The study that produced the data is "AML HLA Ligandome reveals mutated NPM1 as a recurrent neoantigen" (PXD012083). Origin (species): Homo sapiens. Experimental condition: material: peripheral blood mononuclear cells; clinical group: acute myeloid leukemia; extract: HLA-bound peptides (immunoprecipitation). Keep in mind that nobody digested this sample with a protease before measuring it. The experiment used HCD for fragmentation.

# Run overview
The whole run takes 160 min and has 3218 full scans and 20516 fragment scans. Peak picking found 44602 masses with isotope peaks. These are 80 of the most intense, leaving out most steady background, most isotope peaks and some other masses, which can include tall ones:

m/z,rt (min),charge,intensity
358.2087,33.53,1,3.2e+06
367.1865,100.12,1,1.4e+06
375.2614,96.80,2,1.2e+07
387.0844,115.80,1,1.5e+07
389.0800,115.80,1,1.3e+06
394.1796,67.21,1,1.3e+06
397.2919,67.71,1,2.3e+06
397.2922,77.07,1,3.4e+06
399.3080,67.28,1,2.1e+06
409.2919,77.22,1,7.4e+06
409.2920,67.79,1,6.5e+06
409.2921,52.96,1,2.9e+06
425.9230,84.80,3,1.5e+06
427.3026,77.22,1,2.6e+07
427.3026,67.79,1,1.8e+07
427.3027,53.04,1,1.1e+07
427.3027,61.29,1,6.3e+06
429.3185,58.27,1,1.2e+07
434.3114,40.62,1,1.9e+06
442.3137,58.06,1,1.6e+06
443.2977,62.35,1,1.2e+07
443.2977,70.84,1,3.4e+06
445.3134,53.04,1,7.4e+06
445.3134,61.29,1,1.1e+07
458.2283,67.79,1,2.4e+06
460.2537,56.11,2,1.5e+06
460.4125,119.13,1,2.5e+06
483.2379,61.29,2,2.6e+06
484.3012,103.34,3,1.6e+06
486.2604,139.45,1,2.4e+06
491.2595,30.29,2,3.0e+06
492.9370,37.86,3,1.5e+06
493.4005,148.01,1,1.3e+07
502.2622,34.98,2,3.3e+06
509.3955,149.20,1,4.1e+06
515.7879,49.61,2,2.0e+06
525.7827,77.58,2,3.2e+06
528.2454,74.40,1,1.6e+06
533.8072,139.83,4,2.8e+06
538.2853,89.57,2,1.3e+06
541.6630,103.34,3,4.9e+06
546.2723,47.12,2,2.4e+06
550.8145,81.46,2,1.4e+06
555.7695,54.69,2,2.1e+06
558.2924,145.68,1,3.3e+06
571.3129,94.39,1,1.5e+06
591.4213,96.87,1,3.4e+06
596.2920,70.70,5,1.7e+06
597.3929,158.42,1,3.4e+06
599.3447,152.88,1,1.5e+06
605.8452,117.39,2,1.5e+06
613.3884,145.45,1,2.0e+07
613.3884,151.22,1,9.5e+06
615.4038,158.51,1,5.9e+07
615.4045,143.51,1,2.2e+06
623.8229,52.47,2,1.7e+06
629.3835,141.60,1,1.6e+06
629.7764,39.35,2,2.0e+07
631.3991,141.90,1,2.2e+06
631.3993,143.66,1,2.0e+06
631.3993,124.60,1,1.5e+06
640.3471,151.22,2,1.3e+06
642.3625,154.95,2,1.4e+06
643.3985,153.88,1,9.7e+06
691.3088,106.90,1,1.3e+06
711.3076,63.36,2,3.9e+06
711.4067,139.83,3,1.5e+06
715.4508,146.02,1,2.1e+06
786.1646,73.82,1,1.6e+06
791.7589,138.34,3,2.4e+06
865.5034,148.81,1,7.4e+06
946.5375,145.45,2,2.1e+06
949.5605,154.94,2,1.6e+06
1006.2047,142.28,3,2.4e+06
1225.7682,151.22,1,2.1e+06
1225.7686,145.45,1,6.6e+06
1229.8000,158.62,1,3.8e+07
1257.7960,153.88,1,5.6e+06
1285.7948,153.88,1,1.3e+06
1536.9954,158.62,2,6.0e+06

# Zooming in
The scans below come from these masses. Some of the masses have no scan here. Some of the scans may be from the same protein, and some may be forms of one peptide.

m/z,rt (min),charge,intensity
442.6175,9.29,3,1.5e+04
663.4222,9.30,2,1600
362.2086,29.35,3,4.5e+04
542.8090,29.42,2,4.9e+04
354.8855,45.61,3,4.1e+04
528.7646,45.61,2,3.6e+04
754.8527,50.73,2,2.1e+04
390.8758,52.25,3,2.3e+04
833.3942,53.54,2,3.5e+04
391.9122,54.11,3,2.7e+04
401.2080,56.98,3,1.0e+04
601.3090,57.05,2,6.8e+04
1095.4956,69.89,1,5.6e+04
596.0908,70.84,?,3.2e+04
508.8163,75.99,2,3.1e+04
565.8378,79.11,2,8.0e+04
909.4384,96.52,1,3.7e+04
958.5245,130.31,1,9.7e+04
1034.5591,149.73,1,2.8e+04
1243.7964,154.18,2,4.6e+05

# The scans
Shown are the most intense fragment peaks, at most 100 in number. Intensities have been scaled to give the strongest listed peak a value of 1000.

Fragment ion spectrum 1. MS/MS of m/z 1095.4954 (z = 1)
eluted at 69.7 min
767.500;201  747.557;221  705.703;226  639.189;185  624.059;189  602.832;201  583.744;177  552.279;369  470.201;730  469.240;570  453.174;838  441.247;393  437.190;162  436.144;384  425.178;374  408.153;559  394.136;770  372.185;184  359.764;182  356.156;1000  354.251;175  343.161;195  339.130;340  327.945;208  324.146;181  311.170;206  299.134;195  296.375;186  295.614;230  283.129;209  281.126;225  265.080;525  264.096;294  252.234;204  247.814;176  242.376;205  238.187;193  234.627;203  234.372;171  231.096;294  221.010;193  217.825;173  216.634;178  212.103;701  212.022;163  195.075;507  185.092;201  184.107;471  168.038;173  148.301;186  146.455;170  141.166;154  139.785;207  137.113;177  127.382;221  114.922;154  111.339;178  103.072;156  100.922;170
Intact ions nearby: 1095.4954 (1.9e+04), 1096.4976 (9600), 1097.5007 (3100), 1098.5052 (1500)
Best hit: NPSGNLTETY (prob. 0.98)
Source protein: Filamin-A (FLNA, P21333)
Labelled peaks: [(184.11, "a2"), (212.10, "b2"), (283.13, "y2"), (299.13, "b3"), (356.16, "b4"), (372.19, "internal SGNL"), (453.17, "b5-NH3"), (469.24, "internal PSGNL"), (470.20, "b5")]

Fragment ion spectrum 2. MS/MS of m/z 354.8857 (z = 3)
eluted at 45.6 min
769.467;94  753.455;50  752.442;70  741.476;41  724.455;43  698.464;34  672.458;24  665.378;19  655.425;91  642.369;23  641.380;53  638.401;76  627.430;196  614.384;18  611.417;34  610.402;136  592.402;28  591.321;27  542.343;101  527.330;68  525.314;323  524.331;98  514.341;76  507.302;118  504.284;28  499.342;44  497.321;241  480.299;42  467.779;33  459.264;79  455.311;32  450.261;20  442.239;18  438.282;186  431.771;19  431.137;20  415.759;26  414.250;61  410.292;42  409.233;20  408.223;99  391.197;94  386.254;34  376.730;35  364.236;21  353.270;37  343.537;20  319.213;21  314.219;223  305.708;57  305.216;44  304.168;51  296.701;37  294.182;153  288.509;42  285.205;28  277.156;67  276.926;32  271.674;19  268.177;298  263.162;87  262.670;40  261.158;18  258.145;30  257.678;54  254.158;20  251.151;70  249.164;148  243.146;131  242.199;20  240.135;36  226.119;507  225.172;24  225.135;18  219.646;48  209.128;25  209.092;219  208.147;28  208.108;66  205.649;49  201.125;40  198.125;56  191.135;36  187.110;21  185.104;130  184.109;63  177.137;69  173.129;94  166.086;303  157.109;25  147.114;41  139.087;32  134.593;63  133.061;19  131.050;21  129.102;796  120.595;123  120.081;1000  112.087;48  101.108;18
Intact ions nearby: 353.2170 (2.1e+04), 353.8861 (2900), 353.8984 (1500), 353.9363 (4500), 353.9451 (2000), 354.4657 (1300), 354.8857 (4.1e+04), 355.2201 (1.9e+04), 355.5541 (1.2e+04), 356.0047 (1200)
Best hit: KRLGSLNKF (prob. 0.99)
Source protein: Probable ATP-dependent RNA helicase DDX47 (DDX47, Q9H0S4)
Labelled peaks: [(101.11, "a1"), (112.09, "imm. R-NH3"), (120.08, "imm. F"), (134.59, "b2-NH3^2+"), (166.09, "y1"), (173.13, "internal SL-CO"), (191.14, "b3-NH3^2+"), (201.13, "internal SL"), (219.65, "b4-NH3^2+"), (240.14, "internal LGS-H2O"), (243.15, "internal NK"), (258.15, "internal LGS"), (261.16, "y4^2+"), (262.67, "b5-H2O^2+"), (263.16, "b5-NH3^2+"), (268.18, "b2-NH3"), (271.67, "b5^2+"), (277.16, "y2-NH3"), (285.21, "b2"), (294.18, "y2"), (319.21, "b6-H2O^2+"), (376.73, "b7-NH3^2+"), (391.20, "y3-NH3"), (408.22, "y3"), (438.28, "b4-NH3"), (455.31, "b4"), (459.26, "y8-NH3^2+"), (467.78, "y8^2+"), (504.28, "y4-NH3"), (524.33, "b5-H2O"), (525.31, "b5-NH3"), (542.34, "b5"), (591.32, "y5-NH3"), (627.43, "a6"), (638.40, "b6-NH3"), (655.43, "b6"), (741.48, "a7"), (752.44, "b7-NH3"), (769.47, "b7")]

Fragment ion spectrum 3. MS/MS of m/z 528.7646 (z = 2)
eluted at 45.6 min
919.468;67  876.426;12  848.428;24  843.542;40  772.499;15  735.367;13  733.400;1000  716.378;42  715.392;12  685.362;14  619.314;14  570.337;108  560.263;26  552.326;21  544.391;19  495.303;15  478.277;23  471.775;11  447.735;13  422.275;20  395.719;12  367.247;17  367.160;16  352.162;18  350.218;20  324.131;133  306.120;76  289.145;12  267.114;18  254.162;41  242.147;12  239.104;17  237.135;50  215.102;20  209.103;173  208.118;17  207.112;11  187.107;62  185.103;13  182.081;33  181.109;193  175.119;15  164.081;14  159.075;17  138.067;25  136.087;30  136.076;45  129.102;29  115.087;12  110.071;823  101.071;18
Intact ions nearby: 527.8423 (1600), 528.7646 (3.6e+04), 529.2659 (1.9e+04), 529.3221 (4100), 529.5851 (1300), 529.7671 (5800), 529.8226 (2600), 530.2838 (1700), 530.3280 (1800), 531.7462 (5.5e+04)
Best hit: HADPRIQGY (prob. 0.99)
Source protein: Very long chain fatty acid elongase 1 (ELOVL1, Q9BW60)
Labelled peaks: [(101.07, "imm. Q"), (110.07, "imm. H"), (136.08, "imm. Y"), (181.11, "a2"), (182.08, "y1"), (209.10, "b2"), (239.10, "y2"), (254.16, "internal PR"), (289.15, "b5^2+"), (306.12, "b3-H2O"), (324.13, "b3"), (367.16, "y3"), (367.25, "internal PRI"), (495.30, "internal PRIQ"), (552.33, "internal PRIQG"), (560.26, "b5-NH3"), (619.31, "y5-NH3"), (716.38, "y6-NH3"), (733.40, "y6"), (848.43, "y7"), (919.47, "y8")]

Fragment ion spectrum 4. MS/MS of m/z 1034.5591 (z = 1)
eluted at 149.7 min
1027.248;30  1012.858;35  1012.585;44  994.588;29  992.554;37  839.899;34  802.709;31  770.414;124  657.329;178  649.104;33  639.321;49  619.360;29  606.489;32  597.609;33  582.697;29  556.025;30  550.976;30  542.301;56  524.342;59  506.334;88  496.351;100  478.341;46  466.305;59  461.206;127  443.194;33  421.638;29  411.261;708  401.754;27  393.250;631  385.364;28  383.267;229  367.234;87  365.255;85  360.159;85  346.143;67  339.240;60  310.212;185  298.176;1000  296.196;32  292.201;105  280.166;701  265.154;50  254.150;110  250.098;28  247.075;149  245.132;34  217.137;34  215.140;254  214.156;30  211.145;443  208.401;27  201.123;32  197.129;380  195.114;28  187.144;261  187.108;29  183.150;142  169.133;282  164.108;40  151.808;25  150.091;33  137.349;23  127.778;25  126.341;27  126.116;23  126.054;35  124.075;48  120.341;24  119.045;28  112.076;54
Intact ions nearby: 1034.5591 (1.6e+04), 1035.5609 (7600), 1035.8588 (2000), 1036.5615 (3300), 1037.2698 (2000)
Best hit: IPVTIMDVF (prob. 0.98)
Source protein: Maspardin (SPG21, Q9NZD8)
Labelled peaks: [(183.15, "a2"), (211.15, "b2"), (265.15, "y2"), (280.17, "internal PVT-H2O"), (298.18, "internal PVT"), (310.21, "b3"), (346.14, "internal MDV"), (360.16, "internal IMD"), (383.27, "a4"), (393.25, "b4-H2O"), (411.26, "b4"), (461.21, "internal TIMD"), (496.35, "a5"), (506.33, "b5-H2O"), (524.34, "b5"), (542.30, "internal PVTIM"), (657.33, "internal PVTIMD"), (770.41, "b7")]

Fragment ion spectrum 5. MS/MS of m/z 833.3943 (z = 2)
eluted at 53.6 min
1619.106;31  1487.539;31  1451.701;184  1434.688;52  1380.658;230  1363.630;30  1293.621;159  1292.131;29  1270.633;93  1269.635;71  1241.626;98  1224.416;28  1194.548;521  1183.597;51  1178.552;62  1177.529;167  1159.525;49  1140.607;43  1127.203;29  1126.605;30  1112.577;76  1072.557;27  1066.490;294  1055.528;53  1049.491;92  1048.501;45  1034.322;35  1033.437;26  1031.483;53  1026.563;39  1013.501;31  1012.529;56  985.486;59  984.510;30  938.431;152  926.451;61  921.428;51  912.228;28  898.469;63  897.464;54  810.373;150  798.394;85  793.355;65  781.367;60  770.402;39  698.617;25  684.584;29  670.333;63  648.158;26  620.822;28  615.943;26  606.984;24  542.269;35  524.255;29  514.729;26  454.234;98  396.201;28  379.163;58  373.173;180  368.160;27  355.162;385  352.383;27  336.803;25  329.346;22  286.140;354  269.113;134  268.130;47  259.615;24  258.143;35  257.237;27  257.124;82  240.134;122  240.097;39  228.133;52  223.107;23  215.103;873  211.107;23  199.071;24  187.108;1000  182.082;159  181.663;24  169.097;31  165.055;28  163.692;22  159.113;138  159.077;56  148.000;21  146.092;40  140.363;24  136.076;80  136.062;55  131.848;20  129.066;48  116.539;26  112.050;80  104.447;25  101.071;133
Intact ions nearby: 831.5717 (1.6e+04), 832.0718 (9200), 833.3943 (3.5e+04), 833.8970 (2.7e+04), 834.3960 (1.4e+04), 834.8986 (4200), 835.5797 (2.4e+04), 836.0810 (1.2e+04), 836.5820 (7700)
Best hit: DVASVQQQRQEQSY (prob. 0.99)
Source protein: Perilipin-3 (PLIN3, O60664)
Labelled peaks: [(101.07, "imm. Q"), (136.08, "imm. Y"), (159.08, "internal AS"), (182.08, "y1"), (187.11, "a2"), (215.10, "b2"), (228.13, "internal VQ"), (257.12, "internal QQ"), (258.14, "a3"), (268.13, "b3-H2O"), (269.11, "y2"), (286.14, "b3"), (355.16, "b4-H2O"), (373.17, "b4"), (379.16, "y3-H2O"), (454.23, "b5-H2O"), (542.27, "internal QRQE"), (793.36, "y6-NH3"), (810.37, "y6"), (938.43, "y7"), (1012.53, "b9"), (1048.50, "y8-H2O"), (1066.49, "y8"), (1177.53, "y9-NH3"), (1194.55, "y9"), (1241.63, "a11"), (1269.64, "b11"), (1270.63, "b11 isotope"), (1293.62, "y10"), (1363.63, "y11-NH3"), (1380.66, "y11"), (1434.69, "y12-NH3"), (1451.70, "y12")]

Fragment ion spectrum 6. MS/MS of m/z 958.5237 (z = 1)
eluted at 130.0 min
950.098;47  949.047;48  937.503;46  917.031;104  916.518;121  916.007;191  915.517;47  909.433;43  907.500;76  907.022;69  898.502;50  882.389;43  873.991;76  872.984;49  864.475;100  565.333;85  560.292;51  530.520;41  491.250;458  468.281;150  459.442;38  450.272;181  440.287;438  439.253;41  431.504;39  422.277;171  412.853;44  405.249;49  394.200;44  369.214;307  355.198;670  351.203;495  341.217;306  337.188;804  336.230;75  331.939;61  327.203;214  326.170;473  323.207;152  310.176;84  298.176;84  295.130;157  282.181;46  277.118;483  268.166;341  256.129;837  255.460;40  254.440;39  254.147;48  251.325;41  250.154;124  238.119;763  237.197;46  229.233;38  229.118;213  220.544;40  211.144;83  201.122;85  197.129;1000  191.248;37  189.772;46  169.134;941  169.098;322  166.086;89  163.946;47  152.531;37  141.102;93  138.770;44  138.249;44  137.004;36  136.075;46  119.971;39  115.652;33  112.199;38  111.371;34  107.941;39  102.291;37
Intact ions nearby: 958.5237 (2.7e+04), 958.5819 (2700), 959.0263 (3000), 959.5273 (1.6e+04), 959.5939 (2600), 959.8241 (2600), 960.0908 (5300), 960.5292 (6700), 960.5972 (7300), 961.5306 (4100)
Best hit: VPASLPVEF (prob. 0.99)
Source protein: Filamin-A (FLNA, P21333)
Labelled peaks: [(166.09, "y1"), (169.13, "a2"), (197.13, "b2"), (238.12, "internal PAS-H2O"), (256.13, "internal PAS"), (268.17, "b3"), (277.12, "y2-H2O"), (295.13, "y2"), (298.18, "internal SLP"), (326.17, "internal PVE"), (327.20, "a4"), (337.19, "b4-H2O"), (355.20, "b4"), (369.21, "internal PASL"), (394.20, "y3"), (439.25, "internal LPVE"), (440.29, "a5"), (450.27, "b5-H2O"), (468.28, "b5"), (491.25, "y4"), (565.33, "b6")]

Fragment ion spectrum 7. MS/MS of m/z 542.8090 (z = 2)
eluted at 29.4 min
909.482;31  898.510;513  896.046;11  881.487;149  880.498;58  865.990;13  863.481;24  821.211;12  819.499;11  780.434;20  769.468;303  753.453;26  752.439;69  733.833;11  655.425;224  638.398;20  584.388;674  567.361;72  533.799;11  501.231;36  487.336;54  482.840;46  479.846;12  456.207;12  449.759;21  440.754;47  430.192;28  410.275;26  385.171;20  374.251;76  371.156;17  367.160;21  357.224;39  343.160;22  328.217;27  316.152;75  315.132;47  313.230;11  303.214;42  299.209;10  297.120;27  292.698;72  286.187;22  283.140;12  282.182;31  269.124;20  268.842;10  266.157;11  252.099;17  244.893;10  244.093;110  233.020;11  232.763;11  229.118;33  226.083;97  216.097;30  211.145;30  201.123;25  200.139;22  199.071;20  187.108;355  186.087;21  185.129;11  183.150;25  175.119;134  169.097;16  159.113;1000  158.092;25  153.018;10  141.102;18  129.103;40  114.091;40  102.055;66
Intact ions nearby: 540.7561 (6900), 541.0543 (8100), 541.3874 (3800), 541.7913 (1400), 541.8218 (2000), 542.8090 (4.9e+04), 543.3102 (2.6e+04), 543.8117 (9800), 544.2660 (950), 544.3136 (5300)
Best hit: SVENAPLAKR (prob. 0.99)
Source protein: Ribosomal protein S6 kinase alpha-4 (RPS6KA4, O75676)
Labelled peaks: [(102.06, "imm. E"), (158.09, "y1-NH3"), (159.11, "a2"), (169.10, "b2-H2O"), (175.12, "y1"), (183.15, "internal PL-CO"), (185.13, "internal LA"), (186.09, "internal NA"), (187.11, "b2"), (200.14, "internal AK"), (201.12, "internal VE-CO"), (211.15, "internal PL"), (216.10, "internal EN-CO"), (226.08, "internal EN-H2O"), (229.12, "internal VE"), (244.09, "internal EN"), (282.18, "internal APL"), (283.14, "internal NAP"), (286.19, "y2-NH3"), (292.70, "y5^2+"), (297.12, "internal ENA-H2O"), (303.21, "y2"), (315.13, "internal ENA"), (316.15, "b3"), (328.22, "y6^2+"), (343.16, "internal VEN"), (357.22, "y3-NH3"), (374.25, "y3"), (410.28, "internal PLAK"), (430.19, "b4"), (440.75, "y8-H2O^2+"), (449.76, "y8^2+"), (487.34, "y4"), (501.23, "b5"), (533.80, "precursor-H2O^2+"), (567.36, "y5-NH3"), (584.39, "y5"), (638.40, "y6-NH3"), (655.43, "y6"), (752.44, "y7-NH3"), (769.47, "y7"), (880.50, "y8-H2O"), (881.49, "y8-NH3"), (898.51, "y8")]

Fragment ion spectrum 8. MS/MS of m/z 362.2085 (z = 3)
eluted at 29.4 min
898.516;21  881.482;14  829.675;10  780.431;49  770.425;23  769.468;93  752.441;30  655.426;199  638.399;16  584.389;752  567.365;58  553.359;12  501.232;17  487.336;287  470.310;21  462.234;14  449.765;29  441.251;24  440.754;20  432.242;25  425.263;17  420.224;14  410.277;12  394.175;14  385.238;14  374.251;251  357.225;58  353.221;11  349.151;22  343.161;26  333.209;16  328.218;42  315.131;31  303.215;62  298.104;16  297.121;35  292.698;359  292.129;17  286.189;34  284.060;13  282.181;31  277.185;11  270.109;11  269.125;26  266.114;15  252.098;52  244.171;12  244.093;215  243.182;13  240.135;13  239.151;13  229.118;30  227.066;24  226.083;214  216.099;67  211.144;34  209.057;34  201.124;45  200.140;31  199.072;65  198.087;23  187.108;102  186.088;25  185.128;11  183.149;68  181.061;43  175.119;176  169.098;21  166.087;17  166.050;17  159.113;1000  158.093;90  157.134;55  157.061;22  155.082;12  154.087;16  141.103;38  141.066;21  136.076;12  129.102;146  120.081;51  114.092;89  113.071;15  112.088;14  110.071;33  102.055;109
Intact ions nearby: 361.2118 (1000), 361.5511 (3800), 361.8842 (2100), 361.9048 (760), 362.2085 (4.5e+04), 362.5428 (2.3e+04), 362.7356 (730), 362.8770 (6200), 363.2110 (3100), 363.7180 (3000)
Same neutral mass as scan 7, in a different charge state and at about the same time. The peaks in common include scan 7's y3, y4, y5, y5^2+, y6, y6^2+, y7 and y8.
Best hit: SVENAPLAKR (prob. 0.99)
Source protein: Ribosomal protein S6 kinase alpha-4 (RPS6KA4, O75676)
Labelled peaks: [(102.06, "imm. E"), (112.09, "imm. R-NH3"), (157.13, "internal LA-CO"), (158.09, "y1-NH3"), (159.11, "a2"), (169.10, "b2-H2O"), (175.12, "y1"), (183.15, "internal PL-CO"), (185.13, "internal LA"), (186.09, "internal NA"), (187.11, "b2"), (200.14, "internal AK"), (201.12, "internal VE-CO"), (211.14, "internal PL"), (216.10, "internal EN-CO"), (226.08, "internal EN-H2O"), (229.12, "internal VE"), (244.09, "internal EN"), (244.17, "y4^2+"), (282.18, "internal APL"), (286.19, "y2-NH3"), (292.70, "y5^2+"), (297.12, "internal ENA-H2O"), (303.22, "y2"), (315.13, "internal ENA"), (328.22, "y6^2+"), (343.16, "internal VEN"), (353.22, "internal APLA"), (357.23, "y3-NH3"), (374.25, "y3"), (385.24, "y7^2+"), (410.28, "internal PLAK"), (440.75, "y8-H2O^2+"), (470.31, "y4-NH3"), (487.34, "y4"), (501.23, "b5"), (567.37, "y5-NH3"), (584.39, "y5"), (638.40, "y6-NH3"), (655.43, "y6"), (752.44, "y7-NH3"), (769.47, "y7"), (881.48, "y8-NH3"), (898.52, "y8")]

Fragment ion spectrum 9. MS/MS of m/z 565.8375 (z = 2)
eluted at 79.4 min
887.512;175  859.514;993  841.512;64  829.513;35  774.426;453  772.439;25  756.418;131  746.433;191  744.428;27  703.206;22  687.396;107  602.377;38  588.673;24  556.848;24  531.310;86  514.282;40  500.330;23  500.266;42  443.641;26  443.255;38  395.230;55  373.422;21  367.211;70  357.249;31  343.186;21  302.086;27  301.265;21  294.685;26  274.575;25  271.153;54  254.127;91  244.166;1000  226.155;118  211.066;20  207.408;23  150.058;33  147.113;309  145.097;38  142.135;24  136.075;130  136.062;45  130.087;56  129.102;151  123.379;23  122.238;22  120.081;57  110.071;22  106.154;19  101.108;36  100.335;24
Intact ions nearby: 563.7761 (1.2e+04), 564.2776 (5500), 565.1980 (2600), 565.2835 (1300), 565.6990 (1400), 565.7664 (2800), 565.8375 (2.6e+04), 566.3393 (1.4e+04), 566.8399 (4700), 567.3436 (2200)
Best hit: NRLFVGSIPK (prob. 0.99)
Source protein: Heterogeneous nuclear ribonucleoprotein Q (SYNCRIP, O60506) (or a close relative)
Labelled peaks: [(101.11, "imm. K"), (120.08, "imm. F"), (129.10, "y1-H2O"), (130.09, "y1-NH3"), (147.11, "y1"), (226.16, "y2-H2O"), (244.17, "y2"), (254.13, "b2-NH3"), (271.15, "b2"), (357.25, "y3"), (367.21, "b3-NH3"), (514.28, "b4-NH3"), (531.31, "b4"), (687.40, "b6"), (746.43, "a7"), (756.42, "b7-H2O"), (774.43, "b7"), (859.51, "a8"), (887.51, "b8")]

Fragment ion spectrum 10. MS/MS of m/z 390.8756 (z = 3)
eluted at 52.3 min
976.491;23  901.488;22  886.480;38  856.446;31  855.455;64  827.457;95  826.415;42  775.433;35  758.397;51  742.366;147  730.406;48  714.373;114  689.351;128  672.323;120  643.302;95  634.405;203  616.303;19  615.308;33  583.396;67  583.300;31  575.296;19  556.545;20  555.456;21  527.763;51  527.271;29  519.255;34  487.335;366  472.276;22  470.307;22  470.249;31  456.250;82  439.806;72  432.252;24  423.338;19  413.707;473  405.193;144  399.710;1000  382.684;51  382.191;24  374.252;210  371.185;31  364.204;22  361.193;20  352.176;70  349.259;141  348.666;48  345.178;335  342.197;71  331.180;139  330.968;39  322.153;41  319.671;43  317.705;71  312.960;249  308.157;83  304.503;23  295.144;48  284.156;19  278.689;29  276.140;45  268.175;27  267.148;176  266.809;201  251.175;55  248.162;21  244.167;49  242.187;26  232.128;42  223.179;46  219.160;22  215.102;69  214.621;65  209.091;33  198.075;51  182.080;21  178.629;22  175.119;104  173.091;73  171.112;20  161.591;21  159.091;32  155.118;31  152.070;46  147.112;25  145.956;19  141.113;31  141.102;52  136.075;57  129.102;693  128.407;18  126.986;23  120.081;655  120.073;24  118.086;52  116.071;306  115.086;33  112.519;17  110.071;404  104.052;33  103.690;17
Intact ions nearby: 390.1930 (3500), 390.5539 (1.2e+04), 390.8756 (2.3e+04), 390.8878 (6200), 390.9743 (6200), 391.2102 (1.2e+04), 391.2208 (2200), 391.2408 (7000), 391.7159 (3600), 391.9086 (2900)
Best hit: RRDFNHINV (prob. 0.99)
Source protein: Large ribosomal subunit protein uL6 (RPL9, P32969)
Labelled peaks: [(110.07, "imm. H"), (118.09, "y1"), (120.08, "imm. F"), (214.62, "b3^2+"), (215.10, "y2-NH3"), (232.13, "y2"), (345.18, "b5^2+"), (405.19, "b6-NH3^2+"), (413.71, "b6^2+"), (470.25, "b7^2+"), (527.27, "b8^2+"), (575.30, "b4"), (672.32, "b5-NH3"), (689.35, "b5"), (826.42, "b6")]

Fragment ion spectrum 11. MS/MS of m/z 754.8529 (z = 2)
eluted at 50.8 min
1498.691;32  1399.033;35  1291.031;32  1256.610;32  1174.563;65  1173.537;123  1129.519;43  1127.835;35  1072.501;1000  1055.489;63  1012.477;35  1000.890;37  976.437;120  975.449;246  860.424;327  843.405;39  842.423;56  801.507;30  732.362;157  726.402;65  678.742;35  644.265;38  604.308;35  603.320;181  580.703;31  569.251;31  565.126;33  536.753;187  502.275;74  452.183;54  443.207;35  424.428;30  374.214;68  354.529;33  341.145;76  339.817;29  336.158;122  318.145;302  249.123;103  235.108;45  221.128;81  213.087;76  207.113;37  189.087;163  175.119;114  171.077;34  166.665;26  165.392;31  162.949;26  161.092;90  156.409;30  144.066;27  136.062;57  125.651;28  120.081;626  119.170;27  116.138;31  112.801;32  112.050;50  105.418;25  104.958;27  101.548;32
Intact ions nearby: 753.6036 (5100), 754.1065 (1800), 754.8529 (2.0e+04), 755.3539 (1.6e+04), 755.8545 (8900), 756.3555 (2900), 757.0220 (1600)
Best hit: none found

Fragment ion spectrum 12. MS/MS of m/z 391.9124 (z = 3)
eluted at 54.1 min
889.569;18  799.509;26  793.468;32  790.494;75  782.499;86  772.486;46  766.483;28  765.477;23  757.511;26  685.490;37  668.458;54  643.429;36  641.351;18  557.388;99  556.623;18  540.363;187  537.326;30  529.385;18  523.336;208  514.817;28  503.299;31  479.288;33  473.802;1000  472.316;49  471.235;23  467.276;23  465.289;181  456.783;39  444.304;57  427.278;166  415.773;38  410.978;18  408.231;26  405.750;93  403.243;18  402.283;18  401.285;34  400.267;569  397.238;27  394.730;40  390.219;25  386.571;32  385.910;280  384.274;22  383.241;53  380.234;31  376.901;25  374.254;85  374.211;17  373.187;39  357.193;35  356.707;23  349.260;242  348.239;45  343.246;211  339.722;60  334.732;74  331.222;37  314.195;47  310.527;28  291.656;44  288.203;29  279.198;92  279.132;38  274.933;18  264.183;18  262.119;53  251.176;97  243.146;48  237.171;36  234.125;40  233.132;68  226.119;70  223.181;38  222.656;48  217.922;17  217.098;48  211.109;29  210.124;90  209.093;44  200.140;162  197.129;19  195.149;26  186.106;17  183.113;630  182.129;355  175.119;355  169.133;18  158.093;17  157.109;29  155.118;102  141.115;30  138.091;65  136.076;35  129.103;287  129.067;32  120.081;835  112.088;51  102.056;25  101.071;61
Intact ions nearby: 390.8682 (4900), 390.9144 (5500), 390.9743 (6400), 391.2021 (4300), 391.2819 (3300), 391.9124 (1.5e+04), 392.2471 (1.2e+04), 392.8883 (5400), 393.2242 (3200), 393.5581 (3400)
Best hit: QVFNKLIRR (prob. 0.99)
Source protein: eIF5-mimic protein 2 (BZW1, Q7L1Q6) (or a close relative)
Labelled peaks: [(101.07, "a1"), (112.09, "imm. R-NH3"), (120.08, "imm. F"), (157.11, "y1-H2O"), (158.09, "y1-NH3"), (175.12, "y1"), (200.14, "a2"), (210.12, "b2-H2O"), (211.11, "b2-NH3"), (222.66, "y3^2+"), (234.13, "internal FN-CO"), (243.15, "internal NK"), (262.12, "internal FN"), (279.20, "y4^2+"), (314.20, "y2-NH3"), (331.22, "y2"), (334.73, "y5-NH3^2+"), (343.25, "y5^2+"), (357.19, "b3-H2O"), (385.91, "precursor-H2O^3+"), (400.27, "y6^2+"), (427.28, "y3-NH3"), (444.30, "y3"), (465.29, "y7-NH3^2+"), (471.24, "b4-H2O"), (473.80, "y7^2+"), (503.30, "internal FNKL"), (514.82, "y8-NH3^2+"), (523.34, "y8^2+"), (540.36, "y4-NH3"), (557.39, "y4"), (668.46, "y5-NH3"), (685.49, "y5"), (782.50, "y6-NH3")]

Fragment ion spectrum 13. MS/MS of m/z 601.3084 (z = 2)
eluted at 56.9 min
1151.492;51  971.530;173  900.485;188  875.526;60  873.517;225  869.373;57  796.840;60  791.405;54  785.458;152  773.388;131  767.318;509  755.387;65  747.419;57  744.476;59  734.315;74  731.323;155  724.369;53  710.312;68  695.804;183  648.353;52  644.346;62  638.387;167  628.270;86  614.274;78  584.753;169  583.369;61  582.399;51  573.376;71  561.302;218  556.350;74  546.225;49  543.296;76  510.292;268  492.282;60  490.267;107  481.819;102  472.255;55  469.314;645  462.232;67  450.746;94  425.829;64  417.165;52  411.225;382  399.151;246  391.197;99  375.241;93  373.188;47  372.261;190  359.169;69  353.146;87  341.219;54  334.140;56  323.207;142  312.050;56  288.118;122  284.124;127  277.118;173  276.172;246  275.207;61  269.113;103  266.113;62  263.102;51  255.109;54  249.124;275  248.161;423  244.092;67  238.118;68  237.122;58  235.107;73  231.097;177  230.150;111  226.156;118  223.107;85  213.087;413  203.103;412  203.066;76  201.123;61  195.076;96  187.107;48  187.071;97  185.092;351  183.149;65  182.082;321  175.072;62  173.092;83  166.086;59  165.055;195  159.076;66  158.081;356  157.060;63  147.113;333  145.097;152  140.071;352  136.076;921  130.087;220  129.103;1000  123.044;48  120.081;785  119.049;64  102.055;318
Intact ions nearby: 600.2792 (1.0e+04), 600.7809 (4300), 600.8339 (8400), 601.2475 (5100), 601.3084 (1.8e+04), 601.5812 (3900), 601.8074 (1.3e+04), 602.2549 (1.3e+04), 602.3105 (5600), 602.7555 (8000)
Best hit: ETADFKVYTK (prob. 0.99)
Source protein: Filamin-A (FLNA, P21333)
Labelled peaks: [(102.06, "a1"), (120.08, "imm. F"), (129.10, "y1-H2O"), (130.09, "y1-NH3"), (136.08, "imm. Y"), (147.11, "y1"), (203.10, "a2"), (213.09, "b2-H2O"), (230.15, "y2-H2O"), (231.10, "b2"), (248.16, "y2"), (284.12, "b3-H2O"), (288.12, "internal TAD"), (334.14, "internal ADF"), (375.24, "internal FKV"), (391.20, "internal DFK"), (399.15, "b4-H2O"), (411.23, "y3"), (417.17, "b4"), (450.75, "y7^2+"), (490.27, "internal DFKV"), (492.28, "y4-H2O"), (510.29, "y4"), (546.23, "b5-H2O"), (638.39, "y5"), (773.39, "b7-H2O"), (785.46, "y6"), (791.41, "b7"), (900.49, "y7"), (971.53, "y8")]

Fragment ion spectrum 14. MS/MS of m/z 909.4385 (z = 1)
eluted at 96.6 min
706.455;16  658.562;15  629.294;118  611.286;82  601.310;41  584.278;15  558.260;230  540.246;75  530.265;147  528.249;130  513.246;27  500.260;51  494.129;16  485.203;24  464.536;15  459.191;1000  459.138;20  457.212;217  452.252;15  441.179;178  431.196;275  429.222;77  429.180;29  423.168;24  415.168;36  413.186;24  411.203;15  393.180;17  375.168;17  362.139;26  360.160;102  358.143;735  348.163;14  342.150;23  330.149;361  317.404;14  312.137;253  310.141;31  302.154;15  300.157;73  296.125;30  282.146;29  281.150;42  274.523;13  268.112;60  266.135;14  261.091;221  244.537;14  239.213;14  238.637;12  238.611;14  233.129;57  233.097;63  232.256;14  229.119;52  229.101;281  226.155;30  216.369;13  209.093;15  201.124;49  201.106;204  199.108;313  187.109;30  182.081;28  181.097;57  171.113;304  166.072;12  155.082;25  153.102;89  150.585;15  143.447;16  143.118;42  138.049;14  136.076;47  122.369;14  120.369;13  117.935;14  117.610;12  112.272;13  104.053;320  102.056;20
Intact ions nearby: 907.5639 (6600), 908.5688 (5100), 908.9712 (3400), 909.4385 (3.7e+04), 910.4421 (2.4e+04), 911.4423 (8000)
Best hit: TPMEVAVY (prob. 0.98)
Source protein: TSC22 domain family protein 3 (TSC22D3, Q99576)
Labelled peaks: [(102.06, "imm. E"), (104.05, "imm. M"), (136.08, "imm. Y"), (171.11, "a2"), (182.08, "y1"), (199.11, "b2"), (201.11, "internal PM-CO"), (201.12, "internal EV-CO"), (229.10, "internal PM"), (229.12, "internal EV"), (233.10, "internal ME-CO"), (261.09, "internal ME"), (281.15, "y2"), (282.15, "internal EVA-H2O"), (300.16, "internal EVA"), (302.15, "a3"), (330.15, "b3"), (342.15, "internal MEV-H2O"), (358.14, "internal PME"), (360.16, "internal MEV"), (431.20, "a4"), (441.18, "b4-H2O"), (457.21, "internal PMEV"), (459.19, "b4"), (528.25, "internal PMEVA"), (530.27, "a5"), (540.25, "b5-H2O"), (558.26, "b5"), (611.29, "b6-H2O"), (629.29, "b6")]

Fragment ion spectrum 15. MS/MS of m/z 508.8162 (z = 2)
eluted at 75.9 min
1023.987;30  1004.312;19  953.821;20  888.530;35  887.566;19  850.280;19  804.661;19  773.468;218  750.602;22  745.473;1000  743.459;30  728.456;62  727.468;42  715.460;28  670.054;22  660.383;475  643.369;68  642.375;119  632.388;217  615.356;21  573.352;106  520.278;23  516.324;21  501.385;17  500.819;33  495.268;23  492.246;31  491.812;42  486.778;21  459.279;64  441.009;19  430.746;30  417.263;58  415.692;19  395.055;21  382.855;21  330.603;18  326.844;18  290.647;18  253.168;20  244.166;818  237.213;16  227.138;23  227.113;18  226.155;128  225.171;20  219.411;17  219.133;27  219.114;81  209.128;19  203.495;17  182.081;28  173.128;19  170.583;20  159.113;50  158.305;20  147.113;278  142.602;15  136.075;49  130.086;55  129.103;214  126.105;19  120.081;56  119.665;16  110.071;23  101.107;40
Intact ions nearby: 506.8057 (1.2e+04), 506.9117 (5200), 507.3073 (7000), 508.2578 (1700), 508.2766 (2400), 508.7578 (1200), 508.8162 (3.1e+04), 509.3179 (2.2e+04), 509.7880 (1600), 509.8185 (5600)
Relative to scan 9, the neutral mass is about 114.04 Da lighter. The peaks in common include that scan's y1 and y2. Shifted by that mass: that scan's b4 to 417.26 (b3 here), b6 to 573.35 (b5 here), b7 to 660.38 (b6 here), b8 to 773.47 (b7 here).
Best hit: RLFVGSIPK (prob. 0.99)
Source protein: Heterogeneous nuclear ribonucleoprotein Q (SYNCRIP, O60506) (or a close relative)
Labelled peaks: [(101.11, "imm. K"), (120.08, "imm. F"), (129.10, "y1-H2O"), (130.09, "y1-NH3"), (147.11, "y1"), (226.16, "y2-H2O"), (227.14, "y2-NH3"), (244.17, "y2"), (253.17, "b2-NH3"), (417.26, "b3"), (573.35, "b5"), (632.39, "a6"), (642.38, "b6-H2O"), (660.38, "b6"), (745.47, "a7"), (773.47, "b7")]

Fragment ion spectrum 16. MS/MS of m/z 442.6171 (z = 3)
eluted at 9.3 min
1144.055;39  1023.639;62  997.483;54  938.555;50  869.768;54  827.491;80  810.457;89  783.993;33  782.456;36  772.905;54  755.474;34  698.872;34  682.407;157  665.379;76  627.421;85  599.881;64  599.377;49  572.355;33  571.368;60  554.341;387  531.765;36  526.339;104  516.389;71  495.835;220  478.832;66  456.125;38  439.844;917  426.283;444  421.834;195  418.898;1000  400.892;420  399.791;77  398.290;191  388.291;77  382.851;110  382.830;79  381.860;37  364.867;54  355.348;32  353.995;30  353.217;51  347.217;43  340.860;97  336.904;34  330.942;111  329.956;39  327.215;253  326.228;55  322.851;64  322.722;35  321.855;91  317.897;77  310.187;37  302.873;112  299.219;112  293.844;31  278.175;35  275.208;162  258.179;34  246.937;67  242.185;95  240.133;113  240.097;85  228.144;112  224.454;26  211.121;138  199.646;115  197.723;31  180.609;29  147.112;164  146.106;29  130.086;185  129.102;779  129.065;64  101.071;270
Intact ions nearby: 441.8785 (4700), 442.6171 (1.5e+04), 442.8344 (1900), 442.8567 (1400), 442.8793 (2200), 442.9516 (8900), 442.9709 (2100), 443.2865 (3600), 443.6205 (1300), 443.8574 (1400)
Best hit: ARVVQQQKLKK (prob. 0.99)
Source protein: Leydig cell tumor 10 kDa protein homolog (C19orf53, Q9UNZ5)
Labelled peaks: [(101.07, "imm. Q"), (129.10, "y1-H2O"), (130.09, "y1-NH3"), (147.11, "y1"), (211.12, "b2-NH3"), (228.14, "b2"), (258.18, "y2-NH3"), (275.21, "y2"), (299.22, "a3"), (310.19, "b3-NH3"), (322.72, "y5^2+"), (327.22, "b3"), (388.29, "y3"), (398.29, "a4"), (426.28, "b4"), (516.39, "y4"), (554.34, "b5"), (627.42, "y5-NH3"), (665.38, "b6-NH3"), (682.41, "b6"), (755.47, "y6-NH3"), (810.46, "b7"), (938.56, "b8")]

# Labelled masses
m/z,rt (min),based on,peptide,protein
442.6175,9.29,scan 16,ARVVQQQKLKK,C19orf53
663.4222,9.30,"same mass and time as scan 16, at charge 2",ARVVQQQKLKK,C19orf53
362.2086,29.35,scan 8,SVENAPLAKR,RPS6KA4
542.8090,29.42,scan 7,SVENAPLAKR,RPS6KA4
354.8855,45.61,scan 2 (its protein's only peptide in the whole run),KRLGSLNKF,DDX47 (rests on one peptide)
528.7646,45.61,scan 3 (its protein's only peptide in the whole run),HADPRIQGY,ELOVL1 (rests on one peptide)
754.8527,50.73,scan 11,unassigned,-
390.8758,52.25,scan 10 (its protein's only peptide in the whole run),RRDFNHINV,RPL9 (rests on one peptide)
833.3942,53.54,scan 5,DVASVQQQRQEQSY,PLIN3
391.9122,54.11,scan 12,QVFNKLIRR,BZW1 (or a close relative)
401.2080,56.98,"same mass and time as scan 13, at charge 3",ETADFKVYTK,FLNA
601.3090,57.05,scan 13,ETADFKVYTK,FLNA
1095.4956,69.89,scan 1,NPSGNLTETY,FLNA
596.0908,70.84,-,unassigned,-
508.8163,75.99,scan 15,RLFVGSIPK,SYNCRIP (or a close relative)
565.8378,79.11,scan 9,NRLFVGSIPK,SYNCRIP (or a close relative)
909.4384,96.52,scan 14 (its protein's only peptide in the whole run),TPMEVAVY,TSC22D3 (rests on one peptide)
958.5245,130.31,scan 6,VPASLPVEF,FLNA
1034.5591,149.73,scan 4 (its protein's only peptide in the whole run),IPVTIMDVF,SPG21 (rests on one peptide)
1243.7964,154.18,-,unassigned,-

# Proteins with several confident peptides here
- Scans 1, 6 and 13: 3 peptides of Filamin-A (FLNA, P21333). These scans cover residues 499-508, 1299-1308 and 1560-1568 of its 2647 residues.
- Scans 9 and 15: 2 peptides of Heterogeneous nuclear ribonucleoprotein Q (SYNCRIP, O60506). These scans cover residues 243-252 of its 623 residues. Each could also come from a close relative.